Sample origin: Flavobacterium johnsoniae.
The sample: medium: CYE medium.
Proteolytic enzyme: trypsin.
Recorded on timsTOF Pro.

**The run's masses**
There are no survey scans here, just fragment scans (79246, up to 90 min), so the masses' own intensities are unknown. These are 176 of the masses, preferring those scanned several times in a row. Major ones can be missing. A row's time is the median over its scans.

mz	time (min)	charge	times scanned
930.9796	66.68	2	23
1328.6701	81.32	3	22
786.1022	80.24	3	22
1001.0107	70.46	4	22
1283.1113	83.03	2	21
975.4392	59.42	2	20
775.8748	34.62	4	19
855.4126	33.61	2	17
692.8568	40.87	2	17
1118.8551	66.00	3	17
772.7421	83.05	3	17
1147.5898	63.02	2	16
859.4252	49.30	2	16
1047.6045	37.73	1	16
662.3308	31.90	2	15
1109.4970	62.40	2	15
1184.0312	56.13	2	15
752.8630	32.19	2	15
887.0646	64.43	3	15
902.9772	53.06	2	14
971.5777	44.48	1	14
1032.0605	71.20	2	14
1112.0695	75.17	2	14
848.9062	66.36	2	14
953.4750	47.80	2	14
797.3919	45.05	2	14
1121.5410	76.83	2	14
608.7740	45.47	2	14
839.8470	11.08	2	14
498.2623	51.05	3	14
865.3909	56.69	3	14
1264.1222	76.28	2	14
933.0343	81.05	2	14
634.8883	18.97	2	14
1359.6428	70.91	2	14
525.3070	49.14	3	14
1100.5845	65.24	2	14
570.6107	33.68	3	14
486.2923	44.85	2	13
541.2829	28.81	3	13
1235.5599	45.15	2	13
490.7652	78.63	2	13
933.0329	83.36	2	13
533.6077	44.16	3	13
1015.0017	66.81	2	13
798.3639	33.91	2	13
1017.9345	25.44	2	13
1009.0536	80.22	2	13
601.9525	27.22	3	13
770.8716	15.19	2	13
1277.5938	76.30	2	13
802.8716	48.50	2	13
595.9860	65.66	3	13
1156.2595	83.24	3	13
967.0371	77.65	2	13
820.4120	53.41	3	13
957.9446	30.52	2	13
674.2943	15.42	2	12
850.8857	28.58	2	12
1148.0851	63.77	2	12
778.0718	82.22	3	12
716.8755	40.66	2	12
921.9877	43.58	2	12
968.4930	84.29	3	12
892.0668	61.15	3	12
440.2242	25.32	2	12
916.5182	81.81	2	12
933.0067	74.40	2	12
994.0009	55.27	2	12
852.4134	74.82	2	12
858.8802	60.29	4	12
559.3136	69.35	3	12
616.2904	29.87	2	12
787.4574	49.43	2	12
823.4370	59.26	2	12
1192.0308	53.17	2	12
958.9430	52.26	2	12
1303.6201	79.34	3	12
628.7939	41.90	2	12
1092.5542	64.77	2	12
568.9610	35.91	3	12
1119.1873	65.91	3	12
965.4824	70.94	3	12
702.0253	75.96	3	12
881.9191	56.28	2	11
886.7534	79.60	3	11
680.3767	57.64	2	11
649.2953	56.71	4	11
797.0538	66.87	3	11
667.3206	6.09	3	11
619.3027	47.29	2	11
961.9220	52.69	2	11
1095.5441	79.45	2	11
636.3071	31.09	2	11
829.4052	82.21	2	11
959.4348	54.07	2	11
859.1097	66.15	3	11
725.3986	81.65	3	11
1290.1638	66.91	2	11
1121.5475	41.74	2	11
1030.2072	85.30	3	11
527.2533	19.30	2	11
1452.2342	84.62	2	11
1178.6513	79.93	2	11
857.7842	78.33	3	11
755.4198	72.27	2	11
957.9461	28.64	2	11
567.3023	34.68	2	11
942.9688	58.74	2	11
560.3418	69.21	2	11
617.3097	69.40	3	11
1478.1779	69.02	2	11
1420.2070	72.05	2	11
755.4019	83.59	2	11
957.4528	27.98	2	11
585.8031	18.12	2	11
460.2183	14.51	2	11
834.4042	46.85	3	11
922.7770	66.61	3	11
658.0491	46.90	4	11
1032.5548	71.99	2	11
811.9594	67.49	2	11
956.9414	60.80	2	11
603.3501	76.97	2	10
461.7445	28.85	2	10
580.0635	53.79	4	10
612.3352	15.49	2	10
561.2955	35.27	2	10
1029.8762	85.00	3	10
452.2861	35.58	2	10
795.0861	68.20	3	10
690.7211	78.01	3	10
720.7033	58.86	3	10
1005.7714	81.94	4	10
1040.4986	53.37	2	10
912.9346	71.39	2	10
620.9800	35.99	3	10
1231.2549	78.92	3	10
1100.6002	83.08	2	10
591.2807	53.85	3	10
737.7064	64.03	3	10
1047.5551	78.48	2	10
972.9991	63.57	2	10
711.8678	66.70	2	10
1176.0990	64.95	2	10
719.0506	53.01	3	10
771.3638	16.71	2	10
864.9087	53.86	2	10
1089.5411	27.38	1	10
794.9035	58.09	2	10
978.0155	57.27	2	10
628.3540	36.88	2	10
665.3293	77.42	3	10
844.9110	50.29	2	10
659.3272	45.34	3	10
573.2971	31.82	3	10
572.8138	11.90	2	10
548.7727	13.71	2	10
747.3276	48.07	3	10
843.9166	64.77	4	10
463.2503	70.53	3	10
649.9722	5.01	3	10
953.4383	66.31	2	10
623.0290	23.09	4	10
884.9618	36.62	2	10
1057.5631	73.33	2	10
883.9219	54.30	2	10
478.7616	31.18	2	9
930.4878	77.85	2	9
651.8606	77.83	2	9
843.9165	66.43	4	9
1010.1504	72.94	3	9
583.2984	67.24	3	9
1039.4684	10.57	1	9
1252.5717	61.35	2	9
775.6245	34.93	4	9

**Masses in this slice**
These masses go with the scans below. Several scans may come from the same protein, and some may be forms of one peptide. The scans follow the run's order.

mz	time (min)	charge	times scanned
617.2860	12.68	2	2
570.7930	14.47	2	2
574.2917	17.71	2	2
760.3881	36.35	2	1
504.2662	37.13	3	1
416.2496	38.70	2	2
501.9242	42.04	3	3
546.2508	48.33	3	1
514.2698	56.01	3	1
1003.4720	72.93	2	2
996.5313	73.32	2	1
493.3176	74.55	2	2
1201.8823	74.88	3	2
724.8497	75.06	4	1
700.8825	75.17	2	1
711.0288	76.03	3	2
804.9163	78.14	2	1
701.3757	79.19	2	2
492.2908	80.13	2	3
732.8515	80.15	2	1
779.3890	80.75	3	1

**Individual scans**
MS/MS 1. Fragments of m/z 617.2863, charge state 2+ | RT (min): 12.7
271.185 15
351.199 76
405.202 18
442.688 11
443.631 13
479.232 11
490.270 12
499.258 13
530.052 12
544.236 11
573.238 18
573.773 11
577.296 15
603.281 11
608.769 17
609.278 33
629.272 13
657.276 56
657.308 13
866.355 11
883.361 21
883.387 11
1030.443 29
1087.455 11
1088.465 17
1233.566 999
Matches:
- RPNEC[Carbamidomethyl]PEFGK: 99%
Protein: Hydrogenase expression/formation protein HypD (Fjoh_3912, A5FCZ4)
Matched peaks:
351.199 y3
577.296 y5
866.355 y7
657.276 b5
883.361 b7
1030.443 b8
1087.455 b9
544.236 b9²⁺
479.232 b4-H2O
608.769 p-NH3²⁺
1233.566 p

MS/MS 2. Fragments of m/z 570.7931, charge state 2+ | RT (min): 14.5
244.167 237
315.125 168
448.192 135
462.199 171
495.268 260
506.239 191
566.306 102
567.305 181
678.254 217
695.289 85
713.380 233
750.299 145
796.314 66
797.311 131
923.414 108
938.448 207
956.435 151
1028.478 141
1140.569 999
Matches:
- IAENFAHNPK: 90%
Protein: DNA polymerase III subunit delta (Fjoh_2918, A5FFT7)
Matched peaks:
244.167 y2
495.268 y4
566.306 y5
713.380 y6
938.448 y8-H2O
462.199 int(AENF)

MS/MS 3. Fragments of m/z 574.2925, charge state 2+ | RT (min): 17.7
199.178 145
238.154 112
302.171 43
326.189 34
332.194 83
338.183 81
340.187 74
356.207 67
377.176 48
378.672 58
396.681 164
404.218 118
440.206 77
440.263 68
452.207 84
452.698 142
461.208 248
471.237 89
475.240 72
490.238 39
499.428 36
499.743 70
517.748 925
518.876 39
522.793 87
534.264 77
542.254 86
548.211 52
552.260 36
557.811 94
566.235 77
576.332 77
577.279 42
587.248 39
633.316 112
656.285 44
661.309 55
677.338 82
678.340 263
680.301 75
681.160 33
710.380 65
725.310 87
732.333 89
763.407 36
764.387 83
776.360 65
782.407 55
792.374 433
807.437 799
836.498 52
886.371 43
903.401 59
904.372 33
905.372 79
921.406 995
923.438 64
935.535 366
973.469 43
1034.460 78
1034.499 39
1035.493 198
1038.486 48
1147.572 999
Matches:
- ILEDTTHYR: 99%
Protein: Membrane protein YfhO (Fjoh_2424, A5FH64)
Matched peaks:
338.183 y2
475.240 y3
677.338 y5
792.374 y6
396.681 y6²⁺
921.406 y7
461.208 y7²⁺
1034.499 y8
517.748 y8²⁺
471.237 b4
973.469 b8
903.401 y7-H2O
904.372 y7-NH3
452.207 y7-H2O²⁺
452.698 y7-NH3²⁺
199.178 a2
1147.572 p

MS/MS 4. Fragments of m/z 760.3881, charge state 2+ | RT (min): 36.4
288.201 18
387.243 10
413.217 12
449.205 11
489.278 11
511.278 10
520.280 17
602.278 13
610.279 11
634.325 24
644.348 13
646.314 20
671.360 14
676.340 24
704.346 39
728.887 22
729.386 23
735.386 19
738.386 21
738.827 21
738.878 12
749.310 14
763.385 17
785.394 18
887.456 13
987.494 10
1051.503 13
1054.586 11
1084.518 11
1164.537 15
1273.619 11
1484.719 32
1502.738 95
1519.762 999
Matches:
- NKLNDAEM[Oxidation]VLSNR: 90%
Protein: DUF4266 domain-containing protein (SAMN05444388_1259, A0A1M5W903)
Matched peaks:
489.278 y4
735.386 y6
1164.537 y10
785.394 b7
1519.762 p

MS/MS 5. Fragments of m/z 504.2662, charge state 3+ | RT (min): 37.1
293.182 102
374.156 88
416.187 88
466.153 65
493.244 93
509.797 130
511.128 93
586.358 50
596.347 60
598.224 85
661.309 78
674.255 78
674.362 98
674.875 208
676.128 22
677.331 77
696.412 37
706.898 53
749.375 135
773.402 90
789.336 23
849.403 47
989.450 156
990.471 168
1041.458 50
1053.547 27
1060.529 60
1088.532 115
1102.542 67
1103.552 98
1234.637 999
Matches:
- YLSEYRNPELVK: 90%
Protein: Hydrogenase expression/formation protein HypD (Fjoh_3912, A5FCZ4)
Matched peaks:
293.182 y5²⁺
509.797 y8²⁺
1234.637 y10
674.362 y11²⁺

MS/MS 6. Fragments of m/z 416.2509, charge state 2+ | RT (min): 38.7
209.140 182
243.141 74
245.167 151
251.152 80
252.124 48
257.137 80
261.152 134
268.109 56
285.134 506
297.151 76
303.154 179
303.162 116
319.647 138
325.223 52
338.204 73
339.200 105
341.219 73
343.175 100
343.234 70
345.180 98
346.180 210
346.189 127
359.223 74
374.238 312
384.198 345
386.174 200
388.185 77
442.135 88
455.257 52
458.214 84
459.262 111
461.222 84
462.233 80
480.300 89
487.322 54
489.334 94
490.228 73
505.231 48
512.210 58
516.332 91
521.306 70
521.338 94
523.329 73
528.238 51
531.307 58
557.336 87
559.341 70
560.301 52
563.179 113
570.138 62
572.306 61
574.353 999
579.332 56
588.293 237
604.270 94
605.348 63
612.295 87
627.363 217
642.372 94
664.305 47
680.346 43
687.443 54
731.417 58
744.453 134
Matches:
- SGISILNK: 99%
Protein: MscS Mechanosensitive ion channel (Fjoh_2049, A5FI89)
Matched peaks:
261.152 y2
374.238 y3
487.322 y4
574.353 y5
687.443 y6
744.453 y7
345.180 b4
557.336 y5-NH3
341.219 int(ILN)

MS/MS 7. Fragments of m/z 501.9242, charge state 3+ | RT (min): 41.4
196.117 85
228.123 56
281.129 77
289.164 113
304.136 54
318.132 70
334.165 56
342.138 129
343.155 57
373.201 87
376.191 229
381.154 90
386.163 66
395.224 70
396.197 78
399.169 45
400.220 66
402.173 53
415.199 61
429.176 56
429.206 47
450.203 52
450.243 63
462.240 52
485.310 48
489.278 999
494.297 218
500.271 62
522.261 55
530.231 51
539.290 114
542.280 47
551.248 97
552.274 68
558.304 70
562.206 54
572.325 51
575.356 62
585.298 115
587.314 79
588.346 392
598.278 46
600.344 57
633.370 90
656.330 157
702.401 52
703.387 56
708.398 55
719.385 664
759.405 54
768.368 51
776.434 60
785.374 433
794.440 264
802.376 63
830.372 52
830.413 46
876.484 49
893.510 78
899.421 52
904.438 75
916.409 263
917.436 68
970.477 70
Matches:
- NKLNDAEMVLSNR: 99%
Protein: DUF4266 domain-containing protein (SAMN05444388_1259, A0A1M5W903)
Matched peaks:
289.164 y2
376.191 y3
489.278 y4
588.346 y5
719.385 y6
585.298 b5
656.330 b6
785.374 b7
916.409 b8
830.413 y7-H2O
450.203 b8-NH3²⁺

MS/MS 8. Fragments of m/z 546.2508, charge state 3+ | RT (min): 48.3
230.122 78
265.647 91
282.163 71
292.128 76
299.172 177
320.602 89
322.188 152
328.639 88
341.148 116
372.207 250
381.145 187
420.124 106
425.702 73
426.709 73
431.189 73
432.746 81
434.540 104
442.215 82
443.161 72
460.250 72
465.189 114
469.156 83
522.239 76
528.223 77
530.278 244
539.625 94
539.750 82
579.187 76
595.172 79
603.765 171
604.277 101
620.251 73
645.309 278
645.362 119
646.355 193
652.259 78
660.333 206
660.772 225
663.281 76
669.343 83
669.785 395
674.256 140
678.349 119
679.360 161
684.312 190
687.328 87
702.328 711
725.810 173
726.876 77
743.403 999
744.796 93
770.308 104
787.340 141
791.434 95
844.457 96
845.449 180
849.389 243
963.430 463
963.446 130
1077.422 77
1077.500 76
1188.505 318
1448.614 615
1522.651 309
Matches: no peptide assigned
A peptide near this m/z would explain some peaks: IGQMENNFGDAHFR [z=3] - b3 299.172, y2 322.188, y5 645.309, y6 702.328, b7 787.340, y8 963.446, y13 1522.651

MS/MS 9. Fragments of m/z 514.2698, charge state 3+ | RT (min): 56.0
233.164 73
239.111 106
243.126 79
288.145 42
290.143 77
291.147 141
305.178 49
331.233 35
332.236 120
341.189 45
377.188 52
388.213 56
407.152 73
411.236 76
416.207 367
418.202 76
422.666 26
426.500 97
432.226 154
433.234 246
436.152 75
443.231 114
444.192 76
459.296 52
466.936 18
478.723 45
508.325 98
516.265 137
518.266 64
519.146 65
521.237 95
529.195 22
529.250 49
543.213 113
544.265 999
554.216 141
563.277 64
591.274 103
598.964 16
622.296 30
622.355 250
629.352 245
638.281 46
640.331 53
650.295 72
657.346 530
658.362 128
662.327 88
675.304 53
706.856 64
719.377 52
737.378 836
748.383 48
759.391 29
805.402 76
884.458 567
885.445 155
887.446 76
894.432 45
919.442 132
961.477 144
Matches:
- RMQQLFDYQIAK: 99%
Protein: Membrane protein YfhO (Fjoh_2424, A5FH64)
Matched peaks:
331.233 y3
459.296 y4
622.355 y5
737.378 y6
884.458 y7
288.145 b2
416.207 b3
544.265 b4
657.346 b5
919.442 b7
662.327 b10²⁺
719.377 y6-H2O
388.213 a3
629.352 a5
407.152 int(DYQ)

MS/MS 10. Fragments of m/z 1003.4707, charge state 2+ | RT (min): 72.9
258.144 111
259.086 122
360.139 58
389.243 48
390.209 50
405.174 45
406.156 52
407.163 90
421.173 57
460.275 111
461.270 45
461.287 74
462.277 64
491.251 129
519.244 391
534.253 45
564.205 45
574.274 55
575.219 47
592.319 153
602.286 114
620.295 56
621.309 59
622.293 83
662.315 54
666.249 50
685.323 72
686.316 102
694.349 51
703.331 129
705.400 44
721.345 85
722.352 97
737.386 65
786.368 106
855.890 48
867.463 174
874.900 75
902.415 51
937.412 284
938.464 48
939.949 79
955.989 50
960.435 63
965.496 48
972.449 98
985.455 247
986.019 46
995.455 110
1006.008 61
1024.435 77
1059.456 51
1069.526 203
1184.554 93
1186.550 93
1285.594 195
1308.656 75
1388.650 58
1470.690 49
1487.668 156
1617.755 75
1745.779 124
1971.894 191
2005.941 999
Matches:
- LFEETTTDSDYLMAIEK: 99%
Protein: MscS Mechanosensitive ion channel (Fjoh_2049, A5FI89)
Matched peaks:
389.243 y3
460.275 y4
867.463 y7
1069.526 y9
1184.554 y10
1285.594 y11
1487.668 y13
1745.779 y15
390.209 b3
519.244 b4
620.295 b5
721.345 b6
937.412 b8
1024.435 b9
258.144 y2-H2O
685.323 y12-NH3²⁺
1470.690 y13-NH3
602.286 b5-H2O
703.331 b6-H2O
491.251 a4
2005.941 p
360.139 int(EET)

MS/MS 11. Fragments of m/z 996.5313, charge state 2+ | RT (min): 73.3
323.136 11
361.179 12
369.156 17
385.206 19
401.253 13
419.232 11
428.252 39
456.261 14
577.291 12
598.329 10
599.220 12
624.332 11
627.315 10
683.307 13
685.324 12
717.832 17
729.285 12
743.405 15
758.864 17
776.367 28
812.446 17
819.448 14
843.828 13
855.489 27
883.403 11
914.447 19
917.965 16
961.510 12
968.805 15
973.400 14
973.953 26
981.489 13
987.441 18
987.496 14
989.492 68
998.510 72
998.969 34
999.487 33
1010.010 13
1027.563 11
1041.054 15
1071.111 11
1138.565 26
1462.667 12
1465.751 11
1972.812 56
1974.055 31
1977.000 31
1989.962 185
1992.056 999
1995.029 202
Matches:
- AKEVVNTIFTIGTQEWR: 90%
Protein: Hydrogenase expression/formation protein HypD (Fjoh_3912, A5FCZ4)
Matched peaks:
776.367 y6
1465.751 y12
428.252 b4
855.489 b8
624.332 b6-NH3
743.405 b14-NH3²⁺
1992.056 p

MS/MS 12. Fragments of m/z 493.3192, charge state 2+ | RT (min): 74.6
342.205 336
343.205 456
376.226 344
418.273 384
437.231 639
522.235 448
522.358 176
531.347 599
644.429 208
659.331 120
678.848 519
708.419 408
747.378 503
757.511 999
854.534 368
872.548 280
Matches:
- LDLILASLK: 99%
Protein: MscS Mechanosensitive ion channel (Fjoh_2049, A5FI89)
Matched peaks:
418.273 y4
531.347 y5
644.429 y6
757.511 y7
872.548 y8
342.205 b3
854.534 y8-H2O
708.419 b7-H2O

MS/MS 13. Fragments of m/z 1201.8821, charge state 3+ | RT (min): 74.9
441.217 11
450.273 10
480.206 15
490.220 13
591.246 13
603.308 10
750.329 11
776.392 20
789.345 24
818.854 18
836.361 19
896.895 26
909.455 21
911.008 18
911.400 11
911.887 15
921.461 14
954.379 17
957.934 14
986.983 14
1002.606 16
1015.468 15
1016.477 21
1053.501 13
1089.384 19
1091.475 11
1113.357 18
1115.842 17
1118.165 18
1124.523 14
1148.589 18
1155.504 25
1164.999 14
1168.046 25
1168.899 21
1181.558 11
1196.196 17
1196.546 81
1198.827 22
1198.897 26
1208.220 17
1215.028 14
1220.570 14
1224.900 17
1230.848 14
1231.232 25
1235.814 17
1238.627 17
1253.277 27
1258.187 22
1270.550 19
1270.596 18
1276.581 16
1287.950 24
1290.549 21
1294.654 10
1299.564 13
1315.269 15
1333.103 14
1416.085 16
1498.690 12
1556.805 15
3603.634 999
Matches:
- AAEHAEPYWTNSAFGGMPTYQLGANYPNDFVGK: 90%
Protein: Membrane protein YfhO (Fjoh_2424, A5FH64)
Matched peaks:
450.273 y4
776.392 y7
1053.501 y9
1124.523 y10
1181.558 y11
1294.654 y12
1270.550 b11
1091.475 b20²⁺
1155.504 b21²⁺
1333.103 b25²⁺
921.461 y8-H2O
591.246 b6-H2O
836.361 b16-H2O²⁺
1196.196 p-NH3³⁺
3603.634 p

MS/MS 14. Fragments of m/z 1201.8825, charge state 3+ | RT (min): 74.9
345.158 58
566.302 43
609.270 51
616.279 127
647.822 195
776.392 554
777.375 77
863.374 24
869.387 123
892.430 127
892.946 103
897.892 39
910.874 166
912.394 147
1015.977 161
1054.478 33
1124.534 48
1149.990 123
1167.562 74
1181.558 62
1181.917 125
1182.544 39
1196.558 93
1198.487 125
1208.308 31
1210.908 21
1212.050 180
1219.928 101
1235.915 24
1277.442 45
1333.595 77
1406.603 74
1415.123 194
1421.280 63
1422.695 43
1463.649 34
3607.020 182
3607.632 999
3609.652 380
The same precursor as scan 13 and at about the same time. Recurring here: scan 13's y7, y10 and y11.
Matches:
- AAEHAEPYWTNSAFGGMPTYQLGANYPNDFVGK: 90%
Protein: Membrane protein YfhO (Fjoh_2424, A5FH64)
Matched peaks:
776.392 y7
1124.534 y10
1181.558 y11
647.822 y12²⁺
1422.695 y13
892.430 y16²⁺
1167.562 y22²⁺
609.270 b6
869.387 b8
910.874 b17²⁺
1212.050 b22²⁺

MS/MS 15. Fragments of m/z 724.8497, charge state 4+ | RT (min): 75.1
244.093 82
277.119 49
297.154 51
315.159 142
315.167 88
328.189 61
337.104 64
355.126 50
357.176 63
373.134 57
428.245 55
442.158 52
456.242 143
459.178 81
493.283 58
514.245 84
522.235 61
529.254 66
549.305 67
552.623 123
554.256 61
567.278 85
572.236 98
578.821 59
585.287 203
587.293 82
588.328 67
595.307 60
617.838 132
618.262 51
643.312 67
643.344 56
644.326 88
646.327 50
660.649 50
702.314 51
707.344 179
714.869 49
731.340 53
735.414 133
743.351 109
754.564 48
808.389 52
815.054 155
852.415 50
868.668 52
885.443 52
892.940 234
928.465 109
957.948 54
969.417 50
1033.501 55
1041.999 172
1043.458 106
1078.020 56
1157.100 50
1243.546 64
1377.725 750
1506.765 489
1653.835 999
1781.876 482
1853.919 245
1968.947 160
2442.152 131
Matches:
- AGDVLESAANDAEFEGSTFHLFGDIKR: 90%
Protein: MscS Mechanosensitive ion channel (Fjoh_2049, A5FI89)
Matched peaks:
735.414 y6
493.283 y8²⁺
1377.725 y12
1506.765 y13
1653.835 y14
1853.919 y16
1968.947 y17
1041.999 y18²⁺
244.093 b3
456.242 b5
585.287 b6
743.351 b8
1043.458 b11
1243.546 b13
567.278 b6-H2O
277.119 int(EF)
328.189 int(DVL)

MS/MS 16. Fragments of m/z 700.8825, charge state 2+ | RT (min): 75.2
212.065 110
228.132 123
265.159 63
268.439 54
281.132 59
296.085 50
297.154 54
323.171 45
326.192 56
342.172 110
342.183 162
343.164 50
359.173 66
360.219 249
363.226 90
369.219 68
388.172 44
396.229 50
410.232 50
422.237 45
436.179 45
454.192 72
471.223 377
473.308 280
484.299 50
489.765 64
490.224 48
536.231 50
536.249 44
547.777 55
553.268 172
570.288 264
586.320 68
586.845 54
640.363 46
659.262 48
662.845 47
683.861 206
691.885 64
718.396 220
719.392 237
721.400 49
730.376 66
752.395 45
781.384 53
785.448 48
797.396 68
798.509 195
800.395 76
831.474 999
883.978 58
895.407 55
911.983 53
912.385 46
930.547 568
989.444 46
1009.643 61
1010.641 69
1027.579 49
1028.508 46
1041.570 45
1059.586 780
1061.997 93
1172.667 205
Matches:
- NNLEVLNMLNVK: 99%
Protein: Membrane protein YfhO (Fjoh_2424, A5FH64)
Matched peaks:
360.219 y3
473.308 y4
718.396 y6
831.474 y7
930.547 y8
1059.586 y9
1172.667 y10
586.845 y10²⁺
342.172 b3
471.223 b4
570.288 b5
1041.570 y9-H2O
212.065 b2-NH3
454.192 b4-NH3
553.268 b5-NH3
691.885 p-H2O²⁺
359.173 int(LNM)

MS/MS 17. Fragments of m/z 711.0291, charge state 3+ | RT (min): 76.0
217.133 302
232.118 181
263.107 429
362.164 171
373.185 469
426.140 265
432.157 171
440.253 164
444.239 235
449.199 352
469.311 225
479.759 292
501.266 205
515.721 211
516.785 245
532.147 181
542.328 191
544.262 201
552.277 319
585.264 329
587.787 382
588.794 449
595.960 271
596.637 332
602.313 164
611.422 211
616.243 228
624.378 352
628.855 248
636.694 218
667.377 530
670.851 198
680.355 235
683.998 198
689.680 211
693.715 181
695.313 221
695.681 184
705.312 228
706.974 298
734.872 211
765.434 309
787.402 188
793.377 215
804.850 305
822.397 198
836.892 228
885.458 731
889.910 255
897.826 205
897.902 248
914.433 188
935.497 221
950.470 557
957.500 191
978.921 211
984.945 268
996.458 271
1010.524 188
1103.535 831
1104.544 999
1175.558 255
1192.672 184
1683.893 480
Matches:
- DFVSPVQIAAPFQETPADAK: 90%
Protein: Membrane protein YfhO (Fjoh_2424, A5FH64)
Matched peaks:
501.266 y5
602.313 y6
1103.535 y10
552.277 y10²⁺
587.787 y11²⁺
885.458 y17²⁺
263.107 b2
362.164 b3
449.199 b4
957.500 b9
670.851 y13-H2O²⁺
734.872 y14-H2O²⁺
1010.524 b10-H2O
373.185 int(PFQ)
1104.544 y10 isotope

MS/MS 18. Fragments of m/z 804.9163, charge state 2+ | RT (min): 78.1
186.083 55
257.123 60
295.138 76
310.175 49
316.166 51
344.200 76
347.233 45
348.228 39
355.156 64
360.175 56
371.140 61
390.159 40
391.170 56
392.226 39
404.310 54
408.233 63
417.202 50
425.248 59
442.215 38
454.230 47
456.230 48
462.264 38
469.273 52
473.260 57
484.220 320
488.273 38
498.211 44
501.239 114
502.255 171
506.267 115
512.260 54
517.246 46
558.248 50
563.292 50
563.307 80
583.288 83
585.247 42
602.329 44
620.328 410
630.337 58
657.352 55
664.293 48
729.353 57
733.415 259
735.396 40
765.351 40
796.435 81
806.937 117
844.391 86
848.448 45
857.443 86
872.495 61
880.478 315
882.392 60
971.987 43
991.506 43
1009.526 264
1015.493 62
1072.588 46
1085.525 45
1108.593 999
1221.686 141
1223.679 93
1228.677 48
Matches:
- ANAMLVEFLGTDLSK: 99%
Protein: DNA polymerase III subunit delta (Fjoh_2918, A5FFT7)
Matched peaks:
347.233 y3
462.264 y4
563.307 y5
620.328 y6
733.415 y7
880.478 y8
1009.526 y9
1108.593 y10
1221.686 y11
257.123 b3
501.239 b5
729.353 b7
991.506 y9-H2O
602.329 y11-H2O²⁺
371.140 b4-NH3
484.220 b5-NH3
583.288 b6-NH3
473.260 a5
344.200 int(MLV)
417.202 int(TDLS)

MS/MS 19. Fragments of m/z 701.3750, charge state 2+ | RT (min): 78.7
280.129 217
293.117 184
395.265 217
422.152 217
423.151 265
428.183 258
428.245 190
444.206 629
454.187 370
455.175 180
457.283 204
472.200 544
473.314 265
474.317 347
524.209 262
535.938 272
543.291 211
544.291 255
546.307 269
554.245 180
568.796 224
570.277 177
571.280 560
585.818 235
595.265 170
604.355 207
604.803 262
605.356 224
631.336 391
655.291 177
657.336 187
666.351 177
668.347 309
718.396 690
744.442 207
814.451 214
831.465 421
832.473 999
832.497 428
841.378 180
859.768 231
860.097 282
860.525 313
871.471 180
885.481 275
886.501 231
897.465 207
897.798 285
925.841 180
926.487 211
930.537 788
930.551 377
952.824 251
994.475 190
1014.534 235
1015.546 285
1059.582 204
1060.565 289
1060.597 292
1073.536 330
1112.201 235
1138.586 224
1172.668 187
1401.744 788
Against scan 16, this peptide measures about 0.98 Da heavier. Shared peaks include scan 16's y4, y6, y7, y8, y9 and y10. Shifted by that mass: that scan's b4 to 472.200, b5 to 571.280.
Matches:
- NN[Deamidated]LEVLNMLNVK: 80%
- N[Deamidated]NLEVLNMLNVK: 15%
The fragments leave the site open.
Protein: Membrane protein YfhO (Fjoh_2424, A5FH64)
Matched peaks, assuming the first:
473.314 y4
604.355 y5
718.396 y6
831.465 y7
930.551 y8
1059.582 y9
1172.668 y10
472.200 b4
571.280 b5
814.451 y7-NH3
454.187 b4-H2O
455.175 b4-NH3
554.245 b5-NH3
666.351 b6-H2O
1401.744 p

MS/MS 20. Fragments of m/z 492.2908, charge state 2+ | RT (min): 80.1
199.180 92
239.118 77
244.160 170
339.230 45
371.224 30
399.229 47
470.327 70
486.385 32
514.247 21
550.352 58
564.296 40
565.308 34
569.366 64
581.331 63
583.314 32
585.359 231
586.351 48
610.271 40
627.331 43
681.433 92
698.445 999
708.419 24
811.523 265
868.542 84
Matches:
- N[Deamidated]GLLDLLPK: 99%
Protein: Hydrogenase expression/formation protein HypD (Fjoh_3912, A5FCZ4)
Matched peaks:
244.160 y2
470.327 y4
585.359 y5
698.445 y6
811.523 y7
868.542 y8
399.229 b4
514.247 b5
627.331 b6
371.224 a4

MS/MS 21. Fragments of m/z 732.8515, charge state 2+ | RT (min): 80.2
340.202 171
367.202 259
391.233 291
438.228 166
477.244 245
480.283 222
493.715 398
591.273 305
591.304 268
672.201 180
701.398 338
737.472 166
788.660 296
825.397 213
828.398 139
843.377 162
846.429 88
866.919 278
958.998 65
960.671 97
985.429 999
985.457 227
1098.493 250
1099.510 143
Matches:
- [Gln->pyro-Glu]-QGVVLC[Carbamidomethyl]SFGDMIR: 90%
Protein: Hydrogenase expression/formation protein HypD (Fjoh_3912, A5FCZ4)
Matched peaks:
591.304 y5
825.397 y7
985.429 y8
1098.493 y9
367.202 b4
480.283 b5

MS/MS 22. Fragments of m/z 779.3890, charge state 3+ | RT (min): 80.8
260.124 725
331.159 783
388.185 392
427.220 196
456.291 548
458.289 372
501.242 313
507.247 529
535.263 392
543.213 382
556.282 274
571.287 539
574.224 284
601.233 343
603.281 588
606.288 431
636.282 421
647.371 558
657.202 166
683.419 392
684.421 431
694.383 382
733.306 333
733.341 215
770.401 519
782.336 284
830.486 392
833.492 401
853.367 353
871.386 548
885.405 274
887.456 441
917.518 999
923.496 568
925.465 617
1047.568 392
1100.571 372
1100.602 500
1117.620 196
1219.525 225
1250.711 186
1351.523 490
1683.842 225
Matches:
- EYITEYSYGIAESFNLIAPR: 90%
Protein: Membrane protein YfhO (Fjoh_2424, A5FH64)
Matched peaks:
456.291 y4
683.419 y6
830.486 y7
917.518 y8
507.247 b4
636.282 b5
1100.571 y10-NH3
1683.842 y15-NH3
388.185 b3-H2O

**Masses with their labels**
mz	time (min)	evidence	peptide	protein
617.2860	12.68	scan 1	RPNEC[Carbamidomethyl]PEFGK	Hydrogenase expression/formation protein HypD (A5FCZ4)
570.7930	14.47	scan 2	IAENFAHNPK	DNA polymerase III subunit delta (A5FFT7)
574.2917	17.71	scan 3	ILEDTTHYR	Membrane protein YfhO (A5FH64)
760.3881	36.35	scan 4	NKLNDAEM[Oxidation]VLSNR	DUF4266 domain-containing protein (A0A1M5W903)
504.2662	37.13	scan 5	YLSEYRNPELVK	Hydrogenase expression/formation protein HypD (A5FCZ4)
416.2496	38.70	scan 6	SGISILNK	MscS Mechanosensitive ion channel (A5FI89)
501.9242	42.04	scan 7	NKLNDAEMVLSNR	DUF4266 domain-containing protein (A0A1M5W903)
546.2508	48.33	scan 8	not assigned	-
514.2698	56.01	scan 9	RMQQLFDYQIAK	Membrane protein YfhO (A5FH64)
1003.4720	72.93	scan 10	LFEETTTDSDYLMAIEK	MscS Mechanosensitive ion channel (A5FI89)
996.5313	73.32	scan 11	AKEVVNTIFTIGTQEWR	Hydrogenase expression/formation protein HypD (A5FCZ4)
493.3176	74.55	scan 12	LDLILASLK	MscS Mechanosensitive ion channel (A5FI89)
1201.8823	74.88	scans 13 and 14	AAEHAEPYWTNSAFGGMPTYQLGANYPNDFVGK	Membrane protein YfhO (A5FH64)
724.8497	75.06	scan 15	AGDVLESAANDAEFEGSTFHLFGDIKR	MscS Mechanosensitive ion channel (A5FI89)
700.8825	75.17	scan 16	NNLEVLNMLNVK	Membrane protein YfhO (A5FH64)
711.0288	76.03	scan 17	DFVSPVQIAAPFQETPADAK	Membrane protein YfhO (A5FH64)
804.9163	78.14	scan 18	ANAMLVEFLGTDLSK	DNA polymerase III subunit delta (A5FFT7)
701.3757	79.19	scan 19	NN[Deamidated]LEVLNMLNVK (site uncertain)	Membrane protein YfhO (A5FH64)
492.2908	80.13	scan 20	N[Deamidated]GLLDLLPK	Hydrogenase expression/formation protein HypD (A5FCZ4)
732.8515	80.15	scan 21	[Gln->pyro-Glu]-QGVVLC[Carbamidomethyl]SFGDMIR	Hydrogenase expression/formation protein HypD (A5FCZ4)
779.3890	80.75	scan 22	EYITEYSYGIAESFNLIAPR	Membrane protein YfhO (A5FH64)

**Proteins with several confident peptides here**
- Scans 1, 5, 11, 20 and 21: 5 peptides of Hydrogenase expression/formation protein HypD (Fjoh_3912, A5FCZ4). These scans cover residues 3-14, 44-52, 81-93, 258-274 and 323-332 of its 358 residues.
- Scans 2 and 18: 2 peptides of DNA polymerase III subunit delta (Fjoh_2918, A5FFT7). These scans cover residues 163-177 and 230-239 of its 334 residues.
- Scans 3, 9, 13, 14, 16, 17, 19 and 22: 6 peptides of Membrane protein YfhO (Fjoh_2424, A5FH64). These scans cover residues 54-86, 275-294, 548-576 and 606-629 of its 812 residues.
- Scans 6, 10, 12 and 15: 4 peptides of MscS Mechanosensitive ion channel (Fjoh_2049, A5FI89). These scans cover residues 40-83, 88-96 and 215-222 of its 783 residues.